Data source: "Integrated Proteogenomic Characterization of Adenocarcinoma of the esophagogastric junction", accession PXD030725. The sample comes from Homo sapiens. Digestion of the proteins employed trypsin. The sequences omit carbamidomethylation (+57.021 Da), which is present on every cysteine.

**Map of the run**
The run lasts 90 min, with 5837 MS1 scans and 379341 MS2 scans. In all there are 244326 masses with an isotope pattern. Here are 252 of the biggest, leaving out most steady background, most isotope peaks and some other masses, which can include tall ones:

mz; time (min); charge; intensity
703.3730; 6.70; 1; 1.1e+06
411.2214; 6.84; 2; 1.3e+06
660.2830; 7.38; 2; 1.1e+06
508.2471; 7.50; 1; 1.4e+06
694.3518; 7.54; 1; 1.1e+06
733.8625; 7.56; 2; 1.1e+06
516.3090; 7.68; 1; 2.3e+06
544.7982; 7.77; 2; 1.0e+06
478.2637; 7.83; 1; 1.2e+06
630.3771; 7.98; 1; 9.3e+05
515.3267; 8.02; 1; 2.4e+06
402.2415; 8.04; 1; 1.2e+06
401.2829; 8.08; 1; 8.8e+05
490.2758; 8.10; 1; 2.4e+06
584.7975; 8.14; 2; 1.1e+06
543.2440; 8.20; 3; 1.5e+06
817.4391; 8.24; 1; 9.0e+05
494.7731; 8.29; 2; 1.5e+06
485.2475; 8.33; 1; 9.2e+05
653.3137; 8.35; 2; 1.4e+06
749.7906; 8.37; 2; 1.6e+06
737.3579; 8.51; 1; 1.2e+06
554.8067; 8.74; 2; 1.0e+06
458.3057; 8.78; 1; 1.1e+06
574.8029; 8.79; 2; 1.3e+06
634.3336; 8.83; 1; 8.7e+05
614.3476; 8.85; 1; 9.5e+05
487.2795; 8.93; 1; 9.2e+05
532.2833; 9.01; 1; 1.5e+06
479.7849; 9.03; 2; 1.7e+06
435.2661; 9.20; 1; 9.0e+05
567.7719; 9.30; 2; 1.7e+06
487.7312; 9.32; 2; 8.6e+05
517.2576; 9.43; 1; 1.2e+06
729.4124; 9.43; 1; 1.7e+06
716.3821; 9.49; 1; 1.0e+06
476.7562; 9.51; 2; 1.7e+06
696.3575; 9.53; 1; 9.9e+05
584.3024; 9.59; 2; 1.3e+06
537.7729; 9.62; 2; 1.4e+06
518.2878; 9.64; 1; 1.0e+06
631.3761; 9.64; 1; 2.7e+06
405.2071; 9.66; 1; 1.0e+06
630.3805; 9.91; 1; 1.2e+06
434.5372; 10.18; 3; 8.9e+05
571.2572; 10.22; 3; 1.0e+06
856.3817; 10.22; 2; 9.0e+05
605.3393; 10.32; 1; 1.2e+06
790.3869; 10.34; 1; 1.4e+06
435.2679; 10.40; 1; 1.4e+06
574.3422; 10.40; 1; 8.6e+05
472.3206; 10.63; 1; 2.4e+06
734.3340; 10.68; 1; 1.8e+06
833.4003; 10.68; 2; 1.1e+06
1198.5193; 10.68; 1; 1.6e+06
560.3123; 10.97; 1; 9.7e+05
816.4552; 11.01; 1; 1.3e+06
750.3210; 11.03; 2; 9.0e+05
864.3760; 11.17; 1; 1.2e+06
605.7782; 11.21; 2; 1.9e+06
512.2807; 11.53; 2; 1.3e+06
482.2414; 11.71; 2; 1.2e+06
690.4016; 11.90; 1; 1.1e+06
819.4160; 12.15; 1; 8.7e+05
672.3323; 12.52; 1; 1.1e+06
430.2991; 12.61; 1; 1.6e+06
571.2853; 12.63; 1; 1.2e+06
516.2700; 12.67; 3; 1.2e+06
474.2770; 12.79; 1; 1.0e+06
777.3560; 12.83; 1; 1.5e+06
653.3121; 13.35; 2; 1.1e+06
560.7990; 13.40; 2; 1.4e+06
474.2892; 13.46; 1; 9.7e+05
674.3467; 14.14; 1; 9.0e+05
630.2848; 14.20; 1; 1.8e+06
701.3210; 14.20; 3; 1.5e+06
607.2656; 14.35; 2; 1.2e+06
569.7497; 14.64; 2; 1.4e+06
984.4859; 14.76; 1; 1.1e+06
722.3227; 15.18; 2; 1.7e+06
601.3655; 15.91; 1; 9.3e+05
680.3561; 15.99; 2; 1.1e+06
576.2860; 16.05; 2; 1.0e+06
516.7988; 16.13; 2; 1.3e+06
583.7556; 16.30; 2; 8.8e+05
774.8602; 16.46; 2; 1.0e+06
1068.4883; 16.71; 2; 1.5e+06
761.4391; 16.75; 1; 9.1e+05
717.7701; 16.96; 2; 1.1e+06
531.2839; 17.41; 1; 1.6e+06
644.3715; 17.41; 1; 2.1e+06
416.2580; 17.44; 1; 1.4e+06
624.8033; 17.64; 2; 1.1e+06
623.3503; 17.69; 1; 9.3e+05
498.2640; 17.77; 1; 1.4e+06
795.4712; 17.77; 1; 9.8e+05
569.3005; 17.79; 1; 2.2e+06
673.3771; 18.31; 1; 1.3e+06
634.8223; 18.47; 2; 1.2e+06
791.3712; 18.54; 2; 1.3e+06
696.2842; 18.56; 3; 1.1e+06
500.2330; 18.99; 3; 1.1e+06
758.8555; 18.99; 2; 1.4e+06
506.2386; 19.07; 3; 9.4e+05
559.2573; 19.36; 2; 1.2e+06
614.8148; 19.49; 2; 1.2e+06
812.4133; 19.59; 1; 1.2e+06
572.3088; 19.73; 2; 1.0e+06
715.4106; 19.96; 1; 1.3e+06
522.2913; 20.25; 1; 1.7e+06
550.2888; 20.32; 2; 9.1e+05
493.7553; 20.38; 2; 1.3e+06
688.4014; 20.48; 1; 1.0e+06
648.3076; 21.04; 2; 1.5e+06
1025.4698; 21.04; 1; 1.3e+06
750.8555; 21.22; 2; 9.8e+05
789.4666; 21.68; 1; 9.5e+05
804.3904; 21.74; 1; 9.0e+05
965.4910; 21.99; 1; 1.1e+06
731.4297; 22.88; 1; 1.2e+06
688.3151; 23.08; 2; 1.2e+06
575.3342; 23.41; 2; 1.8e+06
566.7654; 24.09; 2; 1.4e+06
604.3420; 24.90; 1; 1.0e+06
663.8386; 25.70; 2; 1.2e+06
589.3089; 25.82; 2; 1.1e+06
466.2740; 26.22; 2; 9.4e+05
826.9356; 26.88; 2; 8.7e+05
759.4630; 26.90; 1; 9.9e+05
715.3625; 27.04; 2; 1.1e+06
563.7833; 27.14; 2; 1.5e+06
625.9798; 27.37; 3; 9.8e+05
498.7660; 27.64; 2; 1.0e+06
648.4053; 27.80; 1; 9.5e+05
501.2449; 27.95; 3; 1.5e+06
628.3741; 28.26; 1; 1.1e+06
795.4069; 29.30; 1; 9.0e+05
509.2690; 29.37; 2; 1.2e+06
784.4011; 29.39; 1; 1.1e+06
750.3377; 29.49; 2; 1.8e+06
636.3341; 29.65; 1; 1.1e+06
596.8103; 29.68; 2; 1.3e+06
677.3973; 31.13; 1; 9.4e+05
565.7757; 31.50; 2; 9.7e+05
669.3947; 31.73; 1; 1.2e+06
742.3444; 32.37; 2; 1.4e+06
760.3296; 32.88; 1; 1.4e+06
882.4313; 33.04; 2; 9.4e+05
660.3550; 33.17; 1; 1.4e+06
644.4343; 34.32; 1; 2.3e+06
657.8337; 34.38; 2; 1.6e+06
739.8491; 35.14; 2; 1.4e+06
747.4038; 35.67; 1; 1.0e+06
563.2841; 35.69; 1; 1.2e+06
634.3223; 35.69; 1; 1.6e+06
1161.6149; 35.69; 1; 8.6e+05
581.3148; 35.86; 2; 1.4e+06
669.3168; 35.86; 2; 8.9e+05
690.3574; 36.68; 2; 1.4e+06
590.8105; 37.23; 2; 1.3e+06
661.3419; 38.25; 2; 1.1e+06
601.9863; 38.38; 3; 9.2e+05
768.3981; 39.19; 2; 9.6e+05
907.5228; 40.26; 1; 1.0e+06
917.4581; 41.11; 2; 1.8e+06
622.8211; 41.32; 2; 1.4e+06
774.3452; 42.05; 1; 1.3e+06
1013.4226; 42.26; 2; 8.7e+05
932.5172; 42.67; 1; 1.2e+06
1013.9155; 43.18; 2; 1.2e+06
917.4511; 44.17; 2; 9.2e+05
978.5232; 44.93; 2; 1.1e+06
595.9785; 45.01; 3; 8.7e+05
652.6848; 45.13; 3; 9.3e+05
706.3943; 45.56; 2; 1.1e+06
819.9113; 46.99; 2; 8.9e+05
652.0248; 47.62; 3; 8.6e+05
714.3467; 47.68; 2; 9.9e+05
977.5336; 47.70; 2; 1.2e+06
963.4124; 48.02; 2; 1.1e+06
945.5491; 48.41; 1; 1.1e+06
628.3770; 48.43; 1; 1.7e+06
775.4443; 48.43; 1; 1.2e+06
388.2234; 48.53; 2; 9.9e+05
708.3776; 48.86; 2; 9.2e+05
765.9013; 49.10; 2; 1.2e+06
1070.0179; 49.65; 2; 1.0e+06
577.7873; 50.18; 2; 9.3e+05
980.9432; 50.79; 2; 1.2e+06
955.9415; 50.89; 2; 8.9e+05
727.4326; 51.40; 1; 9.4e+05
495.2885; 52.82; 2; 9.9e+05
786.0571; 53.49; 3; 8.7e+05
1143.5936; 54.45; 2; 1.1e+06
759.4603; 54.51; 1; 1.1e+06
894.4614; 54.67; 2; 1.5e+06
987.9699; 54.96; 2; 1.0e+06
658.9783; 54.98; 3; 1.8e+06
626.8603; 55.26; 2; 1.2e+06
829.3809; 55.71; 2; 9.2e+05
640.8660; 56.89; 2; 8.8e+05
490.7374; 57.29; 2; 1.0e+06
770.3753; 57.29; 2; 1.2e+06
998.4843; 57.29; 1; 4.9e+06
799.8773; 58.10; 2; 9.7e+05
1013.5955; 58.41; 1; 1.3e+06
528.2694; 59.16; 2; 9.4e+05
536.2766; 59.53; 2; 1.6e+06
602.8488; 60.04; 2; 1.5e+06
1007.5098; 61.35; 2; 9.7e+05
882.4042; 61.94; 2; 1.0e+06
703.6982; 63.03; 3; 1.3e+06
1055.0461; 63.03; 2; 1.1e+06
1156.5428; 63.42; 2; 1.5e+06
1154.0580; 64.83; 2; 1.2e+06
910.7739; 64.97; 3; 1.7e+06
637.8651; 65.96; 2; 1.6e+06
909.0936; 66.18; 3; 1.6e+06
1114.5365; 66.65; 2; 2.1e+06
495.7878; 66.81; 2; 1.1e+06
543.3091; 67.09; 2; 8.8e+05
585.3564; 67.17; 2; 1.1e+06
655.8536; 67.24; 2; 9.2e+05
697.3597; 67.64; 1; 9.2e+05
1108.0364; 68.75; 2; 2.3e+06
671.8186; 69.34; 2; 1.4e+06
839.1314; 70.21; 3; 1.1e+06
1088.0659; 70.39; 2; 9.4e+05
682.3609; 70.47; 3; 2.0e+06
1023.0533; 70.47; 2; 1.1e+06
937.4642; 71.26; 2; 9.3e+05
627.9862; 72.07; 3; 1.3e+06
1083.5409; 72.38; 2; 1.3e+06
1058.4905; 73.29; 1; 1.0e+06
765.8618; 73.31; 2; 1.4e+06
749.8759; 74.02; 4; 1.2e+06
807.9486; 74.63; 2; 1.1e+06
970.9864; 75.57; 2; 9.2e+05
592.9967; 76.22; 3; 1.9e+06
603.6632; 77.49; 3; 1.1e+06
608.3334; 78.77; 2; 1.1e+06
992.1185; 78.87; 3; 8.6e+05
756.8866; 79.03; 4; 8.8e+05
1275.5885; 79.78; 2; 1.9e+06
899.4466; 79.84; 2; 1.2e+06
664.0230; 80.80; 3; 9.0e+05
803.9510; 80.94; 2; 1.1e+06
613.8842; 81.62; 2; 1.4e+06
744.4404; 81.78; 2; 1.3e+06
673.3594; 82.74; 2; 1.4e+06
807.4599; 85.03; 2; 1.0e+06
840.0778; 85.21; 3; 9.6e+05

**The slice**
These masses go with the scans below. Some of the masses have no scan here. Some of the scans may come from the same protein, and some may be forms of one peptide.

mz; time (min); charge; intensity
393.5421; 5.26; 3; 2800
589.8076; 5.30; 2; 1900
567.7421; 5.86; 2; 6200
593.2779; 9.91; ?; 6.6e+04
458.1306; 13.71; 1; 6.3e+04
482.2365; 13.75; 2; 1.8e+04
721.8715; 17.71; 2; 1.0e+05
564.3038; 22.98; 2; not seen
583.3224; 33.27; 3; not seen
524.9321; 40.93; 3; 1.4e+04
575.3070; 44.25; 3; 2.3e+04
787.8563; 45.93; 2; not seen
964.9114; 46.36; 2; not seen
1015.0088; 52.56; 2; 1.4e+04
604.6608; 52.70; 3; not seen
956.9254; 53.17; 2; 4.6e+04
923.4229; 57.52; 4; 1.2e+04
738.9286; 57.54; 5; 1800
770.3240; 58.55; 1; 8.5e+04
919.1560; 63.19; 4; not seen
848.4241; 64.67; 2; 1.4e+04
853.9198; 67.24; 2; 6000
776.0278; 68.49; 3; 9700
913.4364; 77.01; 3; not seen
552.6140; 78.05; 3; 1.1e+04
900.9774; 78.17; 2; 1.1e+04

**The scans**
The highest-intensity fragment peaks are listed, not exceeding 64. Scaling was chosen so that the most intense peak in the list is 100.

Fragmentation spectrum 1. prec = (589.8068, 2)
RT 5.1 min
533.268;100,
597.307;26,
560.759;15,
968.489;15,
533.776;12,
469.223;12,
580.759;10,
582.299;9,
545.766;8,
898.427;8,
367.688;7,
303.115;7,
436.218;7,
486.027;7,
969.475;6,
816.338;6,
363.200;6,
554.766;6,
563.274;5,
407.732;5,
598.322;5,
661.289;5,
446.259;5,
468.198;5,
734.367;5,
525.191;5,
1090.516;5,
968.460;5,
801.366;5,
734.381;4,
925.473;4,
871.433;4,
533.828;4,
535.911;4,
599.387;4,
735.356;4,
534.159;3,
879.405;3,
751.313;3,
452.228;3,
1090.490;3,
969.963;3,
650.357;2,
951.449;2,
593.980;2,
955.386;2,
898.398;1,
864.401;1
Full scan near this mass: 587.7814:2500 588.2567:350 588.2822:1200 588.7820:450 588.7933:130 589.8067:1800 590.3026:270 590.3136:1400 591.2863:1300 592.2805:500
Putative peptide: IPPHHPHTSR - 0.99
Protein: Proteasome inhibitor PI31 subunit (PSMF1, Q92530)
Ions assigned:
y3+	363.200
y5+	597.307
y6+	734.367
y6++	367.688
y7+	871.433
y7++	436.218
y8+	968.489
y9++	533.268
y8-NH3+	951.449

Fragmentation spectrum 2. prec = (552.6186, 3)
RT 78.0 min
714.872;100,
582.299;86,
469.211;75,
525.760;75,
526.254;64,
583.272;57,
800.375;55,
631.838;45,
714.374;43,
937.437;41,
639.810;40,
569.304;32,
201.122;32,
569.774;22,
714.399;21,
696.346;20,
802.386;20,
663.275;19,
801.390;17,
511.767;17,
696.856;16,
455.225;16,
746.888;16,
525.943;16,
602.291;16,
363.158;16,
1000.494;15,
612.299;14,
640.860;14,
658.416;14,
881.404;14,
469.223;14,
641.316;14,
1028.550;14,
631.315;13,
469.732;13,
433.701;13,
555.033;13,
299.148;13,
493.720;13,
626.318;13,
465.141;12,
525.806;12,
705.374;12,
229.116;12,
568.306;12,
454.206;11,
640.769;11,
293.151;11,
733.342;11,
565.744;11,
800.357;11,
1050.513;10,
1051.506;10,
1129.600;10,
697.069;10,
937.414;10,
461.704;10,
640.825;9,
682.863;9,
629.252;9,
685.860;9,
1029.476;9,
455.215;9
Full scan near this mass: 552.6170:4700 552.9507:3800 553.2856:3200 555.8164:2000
Putative peptide: DIGWRPDSTHLLVF - 0.85; something else - 0.15
Protein: Integrin beta-4 (ITGB4, P16144)
Ions assigned:
y9+	1028.550
y11++	685.860
y12++	714.374
b2+	229.116
b10++	583.272
b11++	639.810
b12++	696.346
y12-H2O++	705.374
b4-H2O+	454.206
b8-H2O++	455.215
a2+	201.122

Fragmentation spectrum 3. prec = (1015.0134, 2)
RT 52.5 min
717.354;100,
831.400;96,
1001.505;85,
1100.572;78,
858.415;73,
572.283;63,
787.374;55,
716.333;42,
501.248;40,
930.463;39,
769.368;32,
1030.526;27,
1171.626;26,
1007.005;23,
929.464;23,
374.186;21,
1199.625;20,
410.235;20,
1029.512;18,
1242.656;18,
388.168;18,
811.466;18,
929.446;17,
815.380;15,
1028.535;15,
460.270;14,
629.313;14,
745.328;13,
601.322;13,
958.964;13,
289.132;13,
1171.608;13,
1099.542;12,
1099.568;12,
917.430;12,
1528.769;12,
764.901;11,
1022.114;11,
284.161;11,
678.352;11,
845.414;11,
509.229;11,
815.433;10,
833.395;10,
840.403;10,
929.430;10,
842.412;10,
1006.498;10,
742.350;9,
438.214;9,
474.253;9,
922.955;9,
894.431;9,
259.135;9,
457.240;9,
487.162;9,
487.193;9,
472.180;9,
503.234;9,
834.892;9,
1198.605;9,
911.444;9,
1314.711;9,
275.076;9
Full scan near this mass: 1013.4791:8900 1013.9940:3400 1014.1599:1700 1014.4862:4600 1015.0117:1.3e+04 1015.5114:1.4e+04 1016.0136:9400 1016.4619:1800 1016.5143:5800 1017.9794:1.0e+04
Putative peptide: LAGCVAGSAAAVAVNPCDVVK - 0.99
Protein: Mitochondrial glutamate carrier 1 (SLC25A22, Q9H936)
Ions assigned:
y4+	460.270
y6+	717.354
y7+	831.400
y8+	930.463
y9+	1001.505
y10+	1100.572
y11+	1171.608
y12+	1242.656
y16+	1528.769
y16++	764.901
y18++	894.431
y19++	922.955
b5+	501.248
b6+	572.283
b7+	629.313
b8+	716.333
b9+	787.374
b10+	858.415
b11+	929.446
b12+	1028.535
b13+	1099.568
b14+	1198.605
b9-H2O+	769.368
b10-H2O+	840.403
b11-H2O+	911.444
p-NH3++	1006.498
int(PCDV)	472.180
int(NPCD)	487.162

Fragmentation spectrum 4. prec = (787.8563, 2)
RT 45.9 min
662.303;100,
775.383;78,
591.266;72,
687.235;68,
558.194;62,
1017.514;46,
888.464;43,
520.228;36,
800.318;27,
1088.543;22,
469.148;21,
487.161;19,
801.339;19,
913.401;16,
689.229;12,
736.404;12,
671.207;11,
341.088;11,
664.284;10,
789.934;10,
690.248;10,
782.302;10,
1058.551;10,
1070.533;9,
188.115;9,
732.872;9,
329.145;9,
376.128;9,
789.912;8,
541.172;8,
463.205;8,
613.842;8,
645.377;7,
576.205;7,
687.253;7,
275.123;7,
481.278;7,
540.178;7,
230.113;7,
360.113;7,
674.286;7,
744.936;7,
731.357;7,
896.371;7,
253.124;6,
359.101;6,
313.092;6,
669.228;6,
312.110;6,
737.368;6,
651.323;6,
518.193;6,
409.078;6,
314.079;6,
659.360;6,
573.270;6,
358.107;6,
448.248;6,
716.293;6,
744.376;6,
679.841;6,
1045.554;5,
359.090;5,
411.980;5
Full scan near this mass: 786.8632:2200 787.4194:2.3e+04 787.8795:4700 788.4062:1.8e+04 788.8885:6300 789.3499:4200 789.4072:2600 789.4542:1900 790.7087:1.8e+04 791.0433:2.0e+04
Putative peptide: CN[Ammonia-loss]TQAELLAAGCQR - 0.60; CNTQ[Ammonia-loss]AELLAAGCQR - 0.15; something else - 0.25
The fragments leave the site open.
Protein: Integrin beta-4 (ITGB4, P16144), if the peptide is right
Ions assigned, assuming the first:
y3+	463.205
y4+	520.228
y5+	591.266
y6+	662.303
y7+	775.383
y8+	888.464
y9+	1017.514
y10+	1088.543
b3+	359.101
b4+	487.161
b5+	558.194
b6+	687.235
b7+	800.318
b8+	913.401
y10-H2O+	1070.533
b3-H2O+	341.088
b4-H2O+	469.148
b5-H2O+	540.178
b5-NH3+	541.172
b6-H2O+	669.228
b7-H2O+	782.302
b8-NH3+	896.371
int(TQ)	230.113
int(QAE)	329.145

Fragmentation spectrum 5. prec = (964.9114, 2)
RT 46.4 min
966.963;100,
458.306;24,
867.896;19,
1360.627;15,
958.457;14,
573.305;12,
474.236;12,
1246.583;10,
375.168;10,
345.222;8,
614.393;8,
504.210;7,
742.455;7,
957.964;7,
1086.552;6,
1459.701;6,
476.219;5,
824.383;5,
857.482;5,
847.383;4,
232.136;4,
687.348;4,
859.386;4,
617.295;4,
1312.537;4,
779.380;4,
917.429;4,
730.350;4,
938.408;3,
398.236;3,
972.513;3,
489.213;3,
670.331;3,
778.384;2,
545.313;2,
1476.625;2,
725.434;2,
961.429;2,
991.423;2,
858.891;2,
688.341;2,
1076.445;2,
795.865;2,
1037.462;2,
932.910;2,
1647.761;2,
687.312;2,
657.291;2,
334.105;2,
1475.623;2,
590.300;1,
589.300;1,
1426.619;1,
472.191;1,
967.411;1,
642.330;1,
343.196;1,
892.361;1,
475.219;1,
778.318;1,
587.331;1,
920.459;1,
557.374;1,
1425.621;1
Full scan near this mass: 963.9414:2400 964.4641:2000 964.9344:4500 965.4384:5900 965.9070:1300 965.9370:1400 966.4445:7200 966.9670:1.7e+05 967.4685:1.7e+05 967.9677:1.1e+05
Putative peptide: M[Oxidation]DAGIICDVCTCELQK - 0.90
Protein: Integrin beta-4 (ITGB4, P16144)
Ions assigned:
y6+	778.384
y7+	938.408
y8+	1037.462
y10+	1312.537
y11+	1425.621
b3+	334.105
b5+	504.210
b6+	617.295
b8+	892.361
b9+	991.423
a5+	476.219
a6+	589.300
p-CH4SO++	932.910
y11+ isotope	1426.619

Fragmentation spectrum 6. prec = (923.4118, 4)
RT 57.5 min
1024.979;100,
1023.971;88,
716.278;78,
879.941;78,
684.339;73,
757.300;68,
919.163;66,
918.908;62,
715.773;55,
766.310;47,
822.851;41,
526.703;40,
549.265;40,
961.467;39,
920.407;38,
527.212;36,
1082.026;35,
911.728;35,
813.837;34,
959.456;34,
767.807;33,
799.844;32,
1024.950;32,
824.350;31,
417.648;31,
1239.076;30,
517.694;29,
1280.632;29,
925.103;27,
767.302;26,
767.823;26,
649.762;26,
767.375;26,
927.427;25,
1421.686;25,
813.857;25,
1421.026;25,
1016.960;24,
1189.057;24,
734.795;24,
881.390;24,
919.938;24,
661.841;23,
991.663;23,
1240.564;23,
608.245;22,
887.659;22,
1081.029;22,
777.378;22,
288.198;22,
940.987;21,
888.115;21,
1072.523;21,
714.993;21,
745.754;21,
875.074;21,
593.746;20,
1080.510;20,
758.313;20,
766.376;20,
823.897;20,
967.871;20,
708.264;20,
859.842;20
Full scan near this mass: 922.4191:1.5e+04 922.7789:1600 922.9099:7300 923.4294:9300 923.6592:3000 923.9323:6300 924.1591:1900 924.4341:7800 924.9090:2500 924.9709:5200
Putative peptide: CHCHQQSLYTDTICEINYSAIHPGLCEDLR - 0.90
Protein: Integrin beta-4 (ITGB4, P16144)
Ions assigned:
y2+	288.198
y8+	959.456
y11+	1280.632
y12++	684.339
y17++	1023.971
y18++	1080.510
y21++	1239.076
b11++	715.773
b12++	766.310
b13++	822.851
b6-NH3++	417.648
b8-NH3++	517.694
b10-NH3++	649.762
b12-H2O++	757.300
b13-H2O++	813.837
p-H2O++++	918.908
p-NH3++++	919.163
b11++ isotope	716.278

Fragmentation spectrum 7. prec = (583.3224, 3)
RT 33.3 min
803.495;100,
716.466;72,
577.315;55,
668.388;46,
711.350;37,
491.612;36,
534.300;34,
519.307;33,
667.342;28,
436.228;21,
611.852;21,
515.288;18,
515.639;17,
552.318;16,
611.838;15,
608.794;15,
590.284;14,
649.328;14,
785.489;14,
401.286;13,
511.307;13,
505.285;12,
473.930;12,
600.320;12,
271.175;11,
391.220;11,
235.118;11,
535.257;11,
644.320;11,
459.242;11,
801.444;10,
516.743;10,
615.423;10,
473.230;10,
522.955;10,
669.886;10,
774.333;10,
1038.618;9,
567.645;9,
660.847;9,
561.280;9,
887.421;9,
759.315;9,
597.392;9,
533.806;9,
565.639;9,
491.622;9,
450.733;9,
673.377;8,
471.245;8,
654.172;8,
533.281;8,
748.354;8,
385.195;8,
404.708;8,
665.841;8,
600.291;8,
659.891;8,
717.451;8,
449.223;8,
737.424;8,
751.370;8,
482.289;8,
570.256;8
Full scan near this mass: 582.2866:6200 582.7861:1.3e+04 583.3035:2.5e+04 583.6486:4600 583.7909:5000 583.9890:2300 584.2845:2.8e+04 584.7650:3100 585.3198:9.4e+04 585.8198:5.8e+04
Putative peptide: FGAHLGQPHSTTIIIR - 0.99
Protein: Integrin beta-4 (ITGB4, P16144)
Ions assigned:
y3+	401.286
y5+	615.423
y6+	716.466
y7+	803.495
y9++	519.307
y11++	611.852
y12++	668.388
y13+++	491.612
y15+++	534.300
b7+	711.350
b8++	404.708
y2-NH3+	271.175
y7-H2O+	785.489
b12-H2O++	608.794
p-H2O+++	577.315
int(PH)	235.118
int(HLGQ)	436.228

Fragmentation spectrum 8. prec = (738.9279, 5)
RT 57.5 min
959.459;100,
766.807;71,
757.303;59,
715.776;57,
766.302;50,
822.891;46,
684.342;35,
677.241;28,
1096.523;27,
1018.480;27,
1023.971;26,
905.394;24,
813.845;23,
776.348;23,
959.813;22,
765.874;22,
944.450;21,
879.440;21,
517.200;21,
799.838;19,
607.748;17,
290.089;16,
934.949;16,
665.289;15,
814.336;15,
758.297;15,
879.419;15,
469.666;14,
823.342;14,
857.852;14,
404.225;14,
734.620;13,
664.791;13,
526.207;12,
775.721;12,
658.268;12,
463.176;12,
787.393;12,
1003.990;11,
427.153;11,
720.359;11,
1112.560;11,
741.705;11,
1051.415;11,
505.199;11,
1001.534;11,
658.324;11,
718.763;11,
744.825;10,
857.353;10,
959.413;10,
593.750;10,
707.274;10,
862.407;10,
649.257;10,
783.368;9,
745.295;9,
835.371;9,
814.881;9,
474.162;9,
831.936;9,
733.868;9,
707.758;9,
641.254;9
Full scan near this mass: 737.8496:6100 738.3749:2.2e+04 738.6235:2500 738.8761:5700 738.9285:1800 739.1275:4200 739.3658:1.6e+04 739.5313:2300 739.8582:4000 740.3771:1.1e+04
The same neutral mass as scan 6, at another charge and at about the same time. Recurring here: scan 6's b11++, b12++, y8+, y12++ and y17++.
Putative peptide: CHCHQQSLYTDTICEINYSAIHPGLCEDLR - 0.90
Protein: Integrin beta-4 (ITGB4, P16144)
Ions assigned:
y7+	862.407
y8+	959.459
y9+	1096.523
y12++	684.342
y13++	765.874
y14++	822.891
y15++	879.440
y17++	1023.971
b7++	469.666
b8+	1051.415
b8++	526.207
b9++	607.748
b10++	658.268
b11++	715.776
b12++	766.302
y16-H2O++	934.949
b8-H2O++	517.200
b10-H2O++	649.257
b11-NH3++	707.274
b12-H2O++	757.303
b13-H2O++	813.845
b13-NH3++	814.336
b12++ isotope	766.807

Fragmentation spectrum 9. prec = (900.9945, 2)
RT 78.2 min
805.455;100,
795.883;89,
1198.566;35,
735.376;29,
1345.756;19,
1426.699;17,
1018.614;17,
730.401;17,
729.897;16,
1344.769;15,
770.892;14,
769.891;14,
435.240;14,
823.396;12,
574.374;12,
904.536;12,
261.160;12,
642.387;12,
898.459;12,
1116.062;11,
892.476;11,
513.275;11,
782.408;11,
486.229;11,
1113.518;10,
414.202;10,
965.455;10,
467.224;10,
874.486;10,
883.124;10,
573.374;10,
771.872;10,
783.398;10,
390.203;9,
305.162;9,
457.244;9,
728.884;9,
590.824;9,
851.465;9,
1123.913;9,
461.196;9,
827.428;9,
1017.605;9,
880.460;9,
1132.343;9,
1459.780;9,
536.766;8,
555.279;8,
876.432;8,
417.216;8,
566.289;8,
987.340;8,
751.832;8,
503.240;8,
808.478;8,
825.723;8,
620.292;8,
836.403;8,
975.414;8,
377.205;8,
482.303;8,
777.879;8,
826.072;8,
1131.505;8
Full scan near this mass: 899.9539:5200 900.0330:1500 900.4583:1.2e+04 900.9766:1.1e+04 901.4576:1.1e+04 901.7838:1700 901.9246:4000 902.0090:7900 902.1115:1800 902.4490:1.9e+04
Putative peptide: AASINPTELVPYGLSLR - 0.80; something else - 0.20
Protein: Integrin beta-4 (ITGB4, P16144), if the peptide is right
Ions assigned:
y7+	805.455
y8+	904.536
y9+	1017.605
y12+	1344.769
y13++	729.897
b5+	457.244
p-NH3++	892.476
y13++ isotope	730.401

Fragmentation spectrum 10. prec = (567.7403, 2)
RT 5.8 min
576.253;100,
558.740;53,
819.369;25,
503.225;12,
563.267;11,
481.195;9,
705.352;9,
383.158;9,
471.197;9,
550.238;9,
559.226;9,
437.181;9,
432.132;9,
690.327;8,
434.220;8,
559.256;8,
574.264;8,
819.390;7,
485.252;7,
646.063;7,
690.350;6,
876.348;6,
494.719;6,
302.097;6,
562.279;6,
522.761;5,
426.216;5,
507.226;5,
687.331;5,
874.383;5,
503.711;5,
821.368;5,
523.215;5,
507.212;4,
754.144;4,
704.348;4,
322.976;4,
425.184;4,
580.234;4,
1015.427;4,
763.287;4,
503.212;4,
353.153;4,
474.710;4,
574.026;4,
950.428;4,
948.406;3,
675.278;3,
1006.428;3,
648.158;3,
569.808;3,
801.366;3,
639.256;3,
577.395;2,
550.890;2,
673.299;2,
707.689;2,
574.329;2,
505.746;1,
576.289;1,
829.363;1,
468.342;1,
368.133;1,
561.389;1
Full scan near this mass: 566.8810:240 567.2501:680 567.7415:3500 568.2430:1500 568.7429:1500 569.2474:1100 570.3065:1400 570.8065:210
Putative peptide: EGEDKPCSGR - 0.99
Protein: Integrin beta-4 (ITGB4, P16144)
Ions assigned:
y5+	576.253
y6+	704.348
y7+	819.369
y8+	948.406
y8++	474.710
y9++	503.225
b5+	559.226
y6-NH3+	687.331
y7-H2O+	801.366
y9-NH3++	494.719
b6-NH3+	639.256
p-H2O++	558.740
int(GED)	302.097

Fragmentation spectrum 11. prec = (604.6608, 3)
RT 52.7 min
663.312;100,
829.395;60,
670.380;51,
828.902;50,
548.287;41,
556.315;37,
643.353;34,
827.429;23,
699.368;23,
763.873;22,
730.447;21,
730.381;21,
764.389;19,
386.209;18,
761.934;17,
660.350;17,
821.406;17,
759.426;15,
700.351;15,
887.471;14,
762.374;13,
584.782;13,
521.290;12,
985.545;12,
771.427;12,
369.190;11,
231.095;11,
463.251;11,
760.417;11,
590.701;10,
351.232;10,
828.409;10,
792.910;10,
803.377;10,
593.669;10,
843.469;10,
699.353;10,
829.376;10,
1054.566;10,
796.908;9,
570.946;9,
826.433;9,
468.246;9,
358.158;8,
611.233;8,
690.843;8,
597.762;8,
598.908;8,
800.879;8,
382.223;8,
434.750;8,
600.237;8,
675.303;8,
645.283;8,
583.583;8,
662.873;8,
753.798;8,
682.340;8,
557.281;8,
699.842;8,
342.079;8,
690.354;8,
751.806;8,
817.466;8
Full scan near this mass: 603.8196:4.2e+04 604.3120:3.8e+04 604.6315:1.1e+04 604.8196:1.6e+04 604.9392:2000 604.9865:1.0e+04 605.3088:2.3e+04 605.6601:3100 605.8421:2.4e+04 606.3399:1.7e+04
Putative peptide: SGFPR[Dimethyl]ALIDPSSGLPNR - 0.35; something else - 0.65
Protein: Proteasome inhibitor PI31 subunit (PSMF1, Q92530), if the peptide is right
Ions assigned:
y3+	386.209
y5+	556.315
y6+	643.353
y7+	730.381
y8+	827.429
b9+	985.545
y3-NH3+	369.190

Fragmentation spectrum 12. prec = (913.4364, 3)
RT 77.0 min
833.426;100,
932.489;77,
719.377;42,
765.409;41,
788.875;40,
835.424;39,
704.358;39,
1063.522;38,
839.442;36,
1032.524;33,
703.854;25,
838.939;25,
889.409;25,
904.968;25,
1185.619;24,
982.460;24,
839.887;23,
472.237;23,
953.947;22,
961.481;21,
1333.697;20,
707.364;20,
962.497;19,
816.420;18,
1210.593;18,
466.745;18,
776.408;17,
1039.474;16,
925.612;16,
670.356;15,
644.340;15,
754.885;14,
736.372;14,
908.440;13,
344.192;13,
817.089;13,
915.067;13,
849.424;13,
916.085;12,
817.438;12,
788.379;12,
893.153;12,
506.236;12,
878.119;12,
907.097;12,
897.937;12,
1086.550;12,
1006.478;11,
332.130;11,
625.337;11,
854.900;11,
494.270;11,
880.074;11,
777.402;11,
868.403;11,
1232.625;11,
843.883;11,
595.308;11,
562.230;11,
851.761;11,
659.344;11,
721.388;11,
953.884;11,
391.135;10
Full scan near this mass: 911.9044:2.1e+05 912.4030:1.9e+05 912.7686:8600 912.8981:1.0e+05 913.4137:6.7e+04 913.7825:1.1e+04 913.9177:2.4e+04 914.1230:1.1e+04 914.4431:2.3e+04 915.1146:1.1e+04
Putative peptide: RPN[Deamidated]GDIVGYLVTCEMAQGGGPATAFR - 0.75; something else - 0.25
Protein: Integrin beta-4 (ITGB4, P16144), if the peptide is right
Ions assigned:
y4+	494.270
y7+	719.377
y8+	776.408
y9+	833.426
y10+	961.481
y11+	1032.524
b10+	1086.550
b11+	1185.619
b14++	788.379
b16++	889.409
y6-H2O+	644.340
y10-H2O++	472.237
b7-NH3+	736.372

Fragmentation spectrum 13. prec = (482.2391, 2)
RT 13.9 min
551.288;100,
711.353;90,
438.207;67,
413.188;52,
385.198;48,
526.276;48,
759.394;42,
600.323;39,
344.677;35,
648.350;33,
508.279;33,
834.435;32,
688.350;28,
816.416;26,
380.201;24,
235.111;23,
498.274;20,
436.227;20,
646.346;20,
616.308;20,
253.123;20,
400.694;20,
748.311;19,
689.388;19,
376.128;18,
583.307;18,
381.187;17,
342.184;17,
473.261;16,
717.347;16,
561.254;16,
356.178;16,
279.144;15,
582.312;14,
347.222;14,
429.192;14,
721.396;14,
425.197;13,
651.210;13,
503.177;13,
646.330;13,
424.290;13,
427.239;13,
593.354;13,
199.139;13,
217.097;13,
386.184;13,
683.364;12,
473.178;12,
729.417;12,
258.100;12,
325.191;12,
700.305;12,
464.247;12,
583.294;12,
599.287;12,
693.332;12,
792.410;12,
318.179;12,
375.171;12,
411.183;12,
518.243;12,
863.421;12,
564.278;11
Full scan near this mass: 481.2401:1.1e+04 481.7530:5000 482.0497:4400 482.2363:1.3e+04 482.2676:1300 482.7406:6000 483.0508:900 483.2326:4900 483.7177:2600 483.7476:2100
Putative peptide: FGAHLGQPH - 0.99
Protein: Integrin beta-4 (ITGB4, P16144)
Ions assigned:
y3+	381.187
y4+	438.207
y5+	551.288
y6+	688.350
y6++	344.677
y7+	759.394
y7++	380.201
y8+	816.416
b4+	413.188
b5+	526.276
b6+	583.294
b7+	711.353
b7++	356.178
b7-H2O+	693.332
a4+	385.198
int(HLGQ)	436.227

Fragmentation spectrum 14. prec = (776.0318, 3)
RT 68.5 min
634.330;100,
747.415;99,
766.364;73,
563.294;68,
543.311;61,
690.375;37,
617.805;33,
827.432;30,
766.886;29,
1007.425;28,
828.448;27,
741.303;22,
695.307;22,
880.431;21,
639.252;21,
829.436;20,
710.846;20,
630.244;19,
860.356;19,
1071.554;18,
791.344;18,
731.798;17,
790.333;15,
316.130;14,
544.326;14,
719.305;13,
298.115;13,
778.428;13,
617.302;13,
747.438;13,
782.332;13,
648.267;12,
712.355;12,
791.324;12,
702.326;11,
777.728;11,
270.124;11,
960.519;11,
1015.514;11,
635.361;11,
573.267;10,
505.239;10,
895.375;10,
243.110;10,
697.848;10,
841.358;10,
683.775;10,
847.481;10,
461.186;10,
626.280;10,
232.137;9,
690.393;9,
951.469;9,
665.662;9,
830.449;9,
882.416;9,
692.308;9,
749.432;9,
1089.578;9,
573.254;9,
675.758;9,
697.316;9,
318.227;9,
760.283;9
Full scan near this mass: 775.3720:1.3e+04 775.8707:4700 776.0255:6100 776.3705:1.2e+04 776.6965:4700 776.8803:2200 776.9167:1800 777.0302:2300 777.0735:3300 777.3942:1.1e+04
Putative peptide: STESAFHYEADGANVLAGIMSR - 0.60; something else - 0.40
Protein: Integrin beta-4 (ITGB4, P16144), if the peptide is right
Ions assigned:
y5+	563.294
y6+	634.330
y7+	747.415
y9+	960.519
b13++	683.775
b15++	790.333
y6-NH3+	617.302
y11-NH3+	1071.554
b12-H2O++	639.252
b14-H2O++	731.798

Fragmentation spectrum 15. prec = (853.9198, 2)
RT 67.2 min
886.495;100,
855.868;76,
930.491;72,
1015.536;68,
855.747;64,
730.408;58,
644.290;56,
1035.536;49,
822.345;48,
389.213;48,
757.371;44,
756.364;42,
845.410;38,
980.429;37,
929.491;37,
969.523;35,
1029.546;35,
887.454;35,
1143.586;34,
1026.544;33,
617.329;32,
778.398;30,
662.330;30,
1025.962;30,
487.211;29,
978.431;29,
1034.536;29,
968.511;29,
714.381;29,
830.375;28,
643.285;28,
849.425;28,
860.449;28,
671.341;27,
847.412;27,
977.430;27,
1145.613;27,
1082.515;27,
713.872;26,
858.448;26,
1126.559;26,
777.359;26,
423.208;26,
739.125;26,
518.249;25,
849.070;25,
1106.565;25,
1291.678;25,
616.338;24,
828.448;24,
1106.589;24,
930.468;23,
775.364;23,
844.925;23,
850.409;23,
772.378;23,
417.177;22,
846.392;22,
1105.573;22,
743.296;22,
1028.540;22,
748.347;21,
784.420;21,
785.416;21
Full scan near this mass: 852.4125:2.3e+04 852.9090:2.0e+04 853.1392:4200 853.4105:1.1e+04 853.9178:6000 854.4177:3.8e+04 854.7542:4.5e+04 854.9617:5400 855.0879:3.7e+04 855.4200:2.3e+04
Putative peptide: GMVEFQEGVELVDVR - 0.90
Protein: Integrin beta-4 (ITGB4, P16144)
Ions assigned:
y3+	389.213
y6+	730.408
y8+	886.495
y9+	1015.536
y10+	1143.586
b4+	417.177
b9+	977.430
y10-NH3+	1126.559
p-H2O++	844.925
p-NH3++	845.410
b9+ isotope	978.431

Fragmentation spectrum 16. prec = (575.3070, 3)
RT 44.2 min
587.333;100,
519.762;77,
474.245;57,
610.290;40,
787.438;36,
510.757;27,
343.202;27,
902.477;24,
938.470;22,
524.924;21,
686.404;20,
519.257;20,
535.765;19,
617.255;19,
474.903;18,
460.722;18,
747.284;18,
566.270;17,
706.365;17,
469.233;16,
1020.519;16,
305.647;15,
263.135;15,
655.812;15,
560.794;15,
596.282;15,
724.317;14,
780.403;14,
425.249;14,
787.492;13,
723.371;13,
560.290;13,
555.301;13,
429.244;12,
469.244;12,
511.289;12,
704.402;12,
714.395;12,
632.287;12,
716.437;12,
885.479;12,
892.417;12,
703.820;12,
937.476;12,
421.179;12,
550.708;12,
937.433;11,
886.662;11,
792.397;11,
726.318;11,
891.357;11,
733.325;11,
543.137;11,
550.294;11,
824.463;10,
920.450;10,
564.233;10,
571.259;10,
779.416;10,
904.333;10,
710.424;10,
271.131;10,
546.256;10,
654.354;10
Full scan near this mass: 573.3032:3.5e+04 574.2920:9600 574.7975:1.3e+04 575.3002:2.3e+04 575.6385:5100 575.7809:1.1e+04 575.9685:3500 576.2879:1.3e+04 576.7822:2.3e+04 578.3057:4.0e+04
Putative peptide: KQDHTIVDTVLMAPR - 0.99
Protein: Integrin beta-4 (ITGB4, P16144)
Ions assigned:
y3+	343.202
y4+	474.245
y5+	587.333
y6+	686.404
y7+	787.438
y8+	902.477
b5+	610.290
b5++	305.647
b6+	723.371
b8+	937.476
b8++	469.244
b9++	519.762
b6-NH3+	706.365
b8-NH3+	920.450
b8-NH3++	460.722
b9-H2O+	1020.519
b9-H2O++	510.757
b10-H2O++	560.290
b10-NH3++	560.794

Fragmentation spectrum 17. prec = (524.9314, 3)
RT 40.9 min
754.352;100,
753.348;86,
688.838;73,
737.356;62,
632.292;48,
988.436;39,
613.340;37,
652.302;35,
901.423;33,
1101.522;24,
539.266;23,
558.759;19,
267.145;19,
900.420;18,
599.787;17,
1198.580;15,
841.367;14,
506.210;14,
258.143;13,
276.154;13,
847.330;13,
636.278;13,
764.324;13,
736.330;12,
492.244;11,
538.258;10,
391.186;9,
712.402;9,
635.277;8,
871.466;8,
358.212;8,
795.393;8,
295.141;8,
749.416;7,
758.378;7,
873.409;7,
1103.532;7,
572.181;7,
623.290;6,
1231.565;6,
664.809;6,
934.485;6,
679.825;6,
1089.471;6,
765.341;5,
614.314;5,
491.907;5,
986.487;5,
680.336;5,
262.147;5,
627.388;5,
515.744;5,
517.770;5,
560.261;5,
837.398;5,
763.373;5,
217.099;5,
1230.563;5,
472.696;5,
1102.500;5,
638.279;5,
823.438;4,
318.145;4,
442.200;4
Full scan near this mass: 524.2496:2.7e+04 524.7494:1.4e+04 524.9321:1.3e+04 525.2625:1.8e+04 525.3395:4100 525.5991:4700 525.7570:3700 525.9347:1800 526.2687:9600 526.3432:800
Putative peptide: VPLFIRPEDDDEK - 0.99
Protein: Integrin beta-4 (ITGB4, P16144)
Ions assigned:
y2+	276.154
y3+	391.186
y4+	506.210
y7+	847.330
y9++	558.759
y10++	632.292
y11++	688.838
y12++	737.356
y12+++	491.907
y2-H2O+	258.143
y10-H2O++	623.290
y11-H2O++	679.825
y11-NH3++	680.336
int(PLF)	358.212
int(PEDDD)	572.181
Likely co-fragmented peptide: FFTNFESR [z=2] - b2+ 295.141, y4+ 538.258, y5+ 652.302, y6+ 753.348, y7+ 900.420

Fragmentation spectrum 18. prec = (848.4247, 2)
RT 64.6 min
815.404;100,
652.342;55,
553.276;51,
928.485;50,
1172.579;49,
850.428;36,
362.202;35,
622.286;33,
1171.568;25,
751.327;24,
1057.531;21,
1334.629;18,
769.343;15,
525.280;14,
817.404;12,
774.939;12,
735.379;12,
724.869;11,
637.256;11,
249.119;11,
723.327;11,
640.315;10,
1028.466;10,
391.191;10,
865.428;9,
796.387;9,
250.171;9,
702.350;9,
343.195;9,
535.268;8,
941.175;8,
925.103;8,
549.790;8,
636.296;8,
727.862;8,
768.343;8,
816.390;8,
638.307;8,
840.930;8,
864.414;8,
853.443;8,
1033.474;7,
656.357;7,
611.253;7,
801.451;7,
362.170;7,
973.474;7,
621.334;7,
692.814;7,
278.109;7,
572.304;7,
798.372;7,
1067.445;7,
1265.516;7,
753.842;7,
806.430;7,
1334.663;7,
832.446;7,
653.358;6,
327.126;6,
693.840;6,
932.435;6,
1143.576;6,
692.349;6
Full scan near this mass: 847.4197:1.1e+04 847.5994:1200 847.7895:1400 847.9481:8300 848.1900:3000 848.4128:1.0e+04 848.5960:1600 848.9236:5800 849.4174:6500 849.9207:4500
Putative peptide: TFLYNELYVYNTR - 0.99
Protein: Kelch domain-containing protein 4 (KLHDC4, Q8TBB5)
Ions assigned:
y4+	553.276
y5+	652.342
y6+	815.404
y7+	928.485
y8+	1057.531
y9+	1171.568
y10+	1334.629
b2+	249.119
b3+	362.202
b4+	525.280
b6+	768.343
b9+	1143.576
y4-H2O+	535.268
y6-NH3+	798.372
b5-NH3+	622.286
b6-NH3+	751.327
b7-NH3+	864.414

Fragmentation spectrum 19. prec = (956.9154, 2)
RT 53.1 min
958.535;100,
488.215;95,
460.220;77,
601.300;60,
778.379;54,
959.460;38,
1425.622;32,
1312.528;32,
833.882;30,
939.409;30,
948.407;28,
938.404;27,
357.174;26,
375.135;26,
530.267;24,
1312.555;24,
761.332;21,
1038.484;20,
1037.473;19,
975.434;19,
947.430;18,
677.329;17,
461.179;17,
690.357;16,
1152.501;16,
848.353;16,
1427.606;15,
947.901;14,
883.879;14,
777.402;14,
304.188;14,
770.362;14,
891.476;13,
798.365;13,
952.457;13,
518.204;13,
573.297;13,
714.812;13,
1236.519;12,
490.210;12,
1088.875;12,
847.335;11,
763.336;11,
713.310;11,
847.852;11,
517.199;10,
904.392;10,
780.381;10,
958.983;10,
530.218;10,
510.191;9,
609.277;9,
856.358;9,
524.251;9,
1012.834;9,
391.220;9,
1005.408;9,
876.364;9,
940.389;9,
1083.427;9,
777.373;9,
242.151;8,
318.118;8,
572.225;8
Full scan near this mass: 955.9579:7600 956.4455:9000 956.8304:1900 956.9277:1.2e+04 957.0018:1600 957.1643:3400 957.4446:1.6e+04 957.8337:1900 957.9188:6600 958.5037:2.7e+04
Relative to scan 5, this peptide measures about 15.99 Da lighter. Shared peaks include that scan's y6+, y7+, y8+, y10+ and y11+. Shifted by that mass: scan 5's b3+ to 318.118, b5+ to 488.215, b6+ to 601.300, b8+ to 876.364, b9+ to 975.434.
Putative peptide: MDAGIICDVCTCELQK - 0.99
Protein: Integrin beta-4 (ITGB4, P16144)
Ions assigned:
y5+	677.329
y6+	778.379
y7+	938.404
y8+	1037.473
y9+	1152.501
y10+	1312.528
y11+	1425.622
y11++	713.310
y13++	798.365
y14++	833.882
b3+	318.118
b4+	375.135
b5+	488.215
b6+	601.300
b7+	761.332
b8+	876.364
b9+	975.434
b11+	1236.519
a5+	460.220
a9+	947.430
p-H2O++	947.901
p-NH3++	948.407
int(LQ)	242.151
int(DAGI)	357.174
y7+ isotope	939.409
y8+ isotope	1038.484

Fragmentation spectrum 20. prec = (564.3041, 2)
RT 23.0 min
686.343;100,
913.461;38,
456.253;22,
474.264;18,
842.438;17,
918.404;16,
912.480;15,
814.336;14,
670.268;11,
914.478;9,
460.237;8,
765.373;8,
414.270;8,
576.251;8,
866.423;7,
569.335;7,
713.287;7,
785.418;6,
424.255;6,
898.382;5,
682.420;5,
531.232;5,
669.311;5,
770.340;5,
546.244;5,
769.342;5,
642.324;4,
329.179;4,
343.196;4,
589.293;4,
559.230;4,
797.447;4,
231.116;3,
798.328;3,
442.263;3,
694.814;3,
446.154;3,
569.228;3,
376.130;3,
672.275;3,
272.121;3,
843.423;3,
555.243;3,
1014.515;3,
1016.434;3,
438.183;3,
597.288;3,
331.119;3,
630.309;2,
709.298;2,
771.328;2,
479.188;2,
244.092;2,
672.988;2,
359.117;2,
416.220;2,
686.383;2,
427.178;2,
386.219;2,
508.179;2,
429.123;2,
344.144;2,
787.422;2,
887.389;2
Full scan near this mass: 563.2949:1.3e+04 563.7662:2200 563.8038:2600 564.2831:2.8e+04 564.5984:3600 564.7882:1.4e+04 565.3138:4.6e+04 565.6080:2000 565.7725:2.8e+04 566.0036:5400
Putative peptide: LTAGVPDTPTR - 0.99
Protein: Integrin beta-4 (ITGB4, P16144)
Ions assigned:
y4+	474.264
y5+	589.293
y6+	686.343
y7+	785.418
y8+	842.438
y9+	913.461
y10+	1014.515
b4+	343.196
b5+	442.263
y4-H2O+	456.253
y6-NH3+	669.311
b5-H2O+	424.255
a5+	414.270
int(TAGV)	329.179
Likely co-fragmented peptide: SQDDIIPPSR [z=2] - b5+ 559.230, y5+ 569.335, y6+ 682.420, y7+ 797.447, b8+ 866.423

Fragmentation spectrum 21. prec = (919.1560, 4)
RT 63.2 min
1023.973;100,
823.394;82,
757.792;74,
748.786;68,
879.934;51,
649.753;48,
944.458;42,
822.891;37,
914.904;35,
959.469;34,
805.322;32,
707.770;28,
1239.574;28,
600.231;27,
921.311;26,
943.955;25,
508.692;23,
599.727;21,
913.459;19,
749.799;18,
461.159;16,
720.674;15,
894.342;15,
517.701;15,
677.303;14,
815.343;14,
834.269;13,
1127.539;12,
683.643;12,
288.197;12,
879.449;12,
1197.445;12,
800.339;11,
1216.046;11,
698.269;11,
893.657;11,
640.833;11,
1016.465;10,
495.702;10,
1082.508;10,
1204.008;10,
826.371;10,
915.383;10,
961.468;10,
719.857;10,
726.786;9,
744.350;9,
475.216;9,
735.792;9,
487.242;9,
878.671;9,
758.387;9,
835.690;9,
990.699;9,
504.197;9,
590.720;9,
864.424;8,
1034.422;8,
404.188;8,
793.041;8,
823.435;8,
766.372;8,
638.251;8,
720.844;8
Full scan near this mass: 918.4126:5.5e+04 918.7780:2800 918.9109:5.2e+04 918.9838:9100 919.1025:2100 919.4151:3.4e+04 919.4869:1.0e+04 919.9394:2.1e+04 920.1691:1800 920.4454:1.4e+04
Putative peptide: CHCHQ[Ammonia-loss]QSLYTDTICEINYSAIHPGLCEDLR - 0.20; CHCHQQ[Ammonia-loss]SLYTDTICEINYSAIHPGLCEDLR - 0.20; something else - 0.60
The fragments leave the site open.
Protein: Integrin beta-4 (ITGB4, P16144), if the peptide is right
Ions assigned, assuming the first:
y8+	959.469
y11++	640.833
y14++	822.891
y15++	879.449
y16++	943.955
y17++	1023.973
y18+++	720.674
y21+++	826.371
b6+	834.269
b7+	921.311
b7++	461.159
b8++	517.701
b9+	1197.445
b10++	649.753
b12++	757.792
b14++	894.342
b8-H2O++	508.692
b9-NH3++	590.720
b11-H2O++	698.269
b12-H2O++	748.786
b13-H2O++	805.322
p-NH3++++	914.904
y16++ isotope	944.458

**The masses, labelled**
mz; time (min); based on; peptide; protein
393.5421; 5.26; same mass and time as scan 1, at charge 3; IPPHHPHTSR; PSMF1
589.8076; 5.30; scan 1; IPPHHPHTSR; PSMF1
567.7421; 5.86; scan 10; EGEDKPCSGR; ITGB4
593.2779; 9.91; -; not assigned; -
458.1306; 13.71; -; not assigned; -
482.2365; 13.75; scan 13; FGAHLGQPH; ITGB4
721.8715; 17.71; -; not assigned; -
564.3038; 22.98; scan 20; LTAGVPDTPTR; ITGB4
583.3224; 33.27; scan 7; FGAHLGQPHSTTIIIR; ITGB4
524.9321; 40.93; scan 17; VPLFIRPEDDDEK; ITGB4
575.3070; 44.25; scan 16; KQDHTIVDTVLMAPR; ITGB4
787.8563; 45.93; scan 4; CN[Ammonia-loss]TQAELLAAGCQR (uncertain); ITGB4, if the peptide is right
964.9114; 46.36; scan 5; M[Oxidation]DAGIICDVCTCELQK; ITGB4
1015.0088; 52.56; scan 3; LAGCVAGSAAAVAVNPCDVVK; SLC25A22
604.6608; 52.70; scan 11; SGFPR[Dimethyl]ALIDPSSGLPNR (only a guess); PSMF1, if the peptide is right
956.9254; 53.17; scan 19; MDAGIICDVCTCELQK; ITGB4
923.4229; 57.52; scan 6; CHCHQQSLYTDTICEINYSAIHPGLCEDLR; ITGB4
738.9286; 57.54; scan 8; CHCHQQSLYTDTICEINYSAIHPGLCEDLR; ITGB4
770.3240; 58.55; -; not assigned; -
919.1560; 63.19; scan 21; CHCHQ[Ammonia-loss]QSLYTDTICEINYSAIHPGLCEDLR (only a guess); ITGB4, if the peptide is right
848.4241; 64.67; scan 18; TFLYNELYVYNTR; KLHDC4
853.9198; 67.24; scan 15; GMVEFQEGVELVDVR; ITGB4
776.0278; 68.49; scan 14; STESAFHYEADGANVLAGIMSR (uncertain); ITGB4, if the peptide is right
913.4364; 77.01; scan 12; RPN[Deamidated]GDIVGYLVTCEMAQGGGPATAFR (uncertain); ITGB4, if the peptide is right
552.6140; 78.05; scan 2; DIGWRPDSTHLLVF; ITGB4
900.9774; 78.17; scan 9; AASINPTELVPYGLSLR (uncertain); ITGB4, if the peptide is right

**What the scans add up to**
- Scans 2, 5, 6, 7, 8, 10, 13, 15, 16, 17, 19 and 20: 10 peptides of Integrin beta-4 (ITGB4, P16144). These scans cover residues 248-261, 446-461, 506-515, 601-630, 878-892, 931-958, 1088-1103 and 1523-1533 of its 1822 residues. Scans 4, 9, 12, 14 and 21 may belong here too.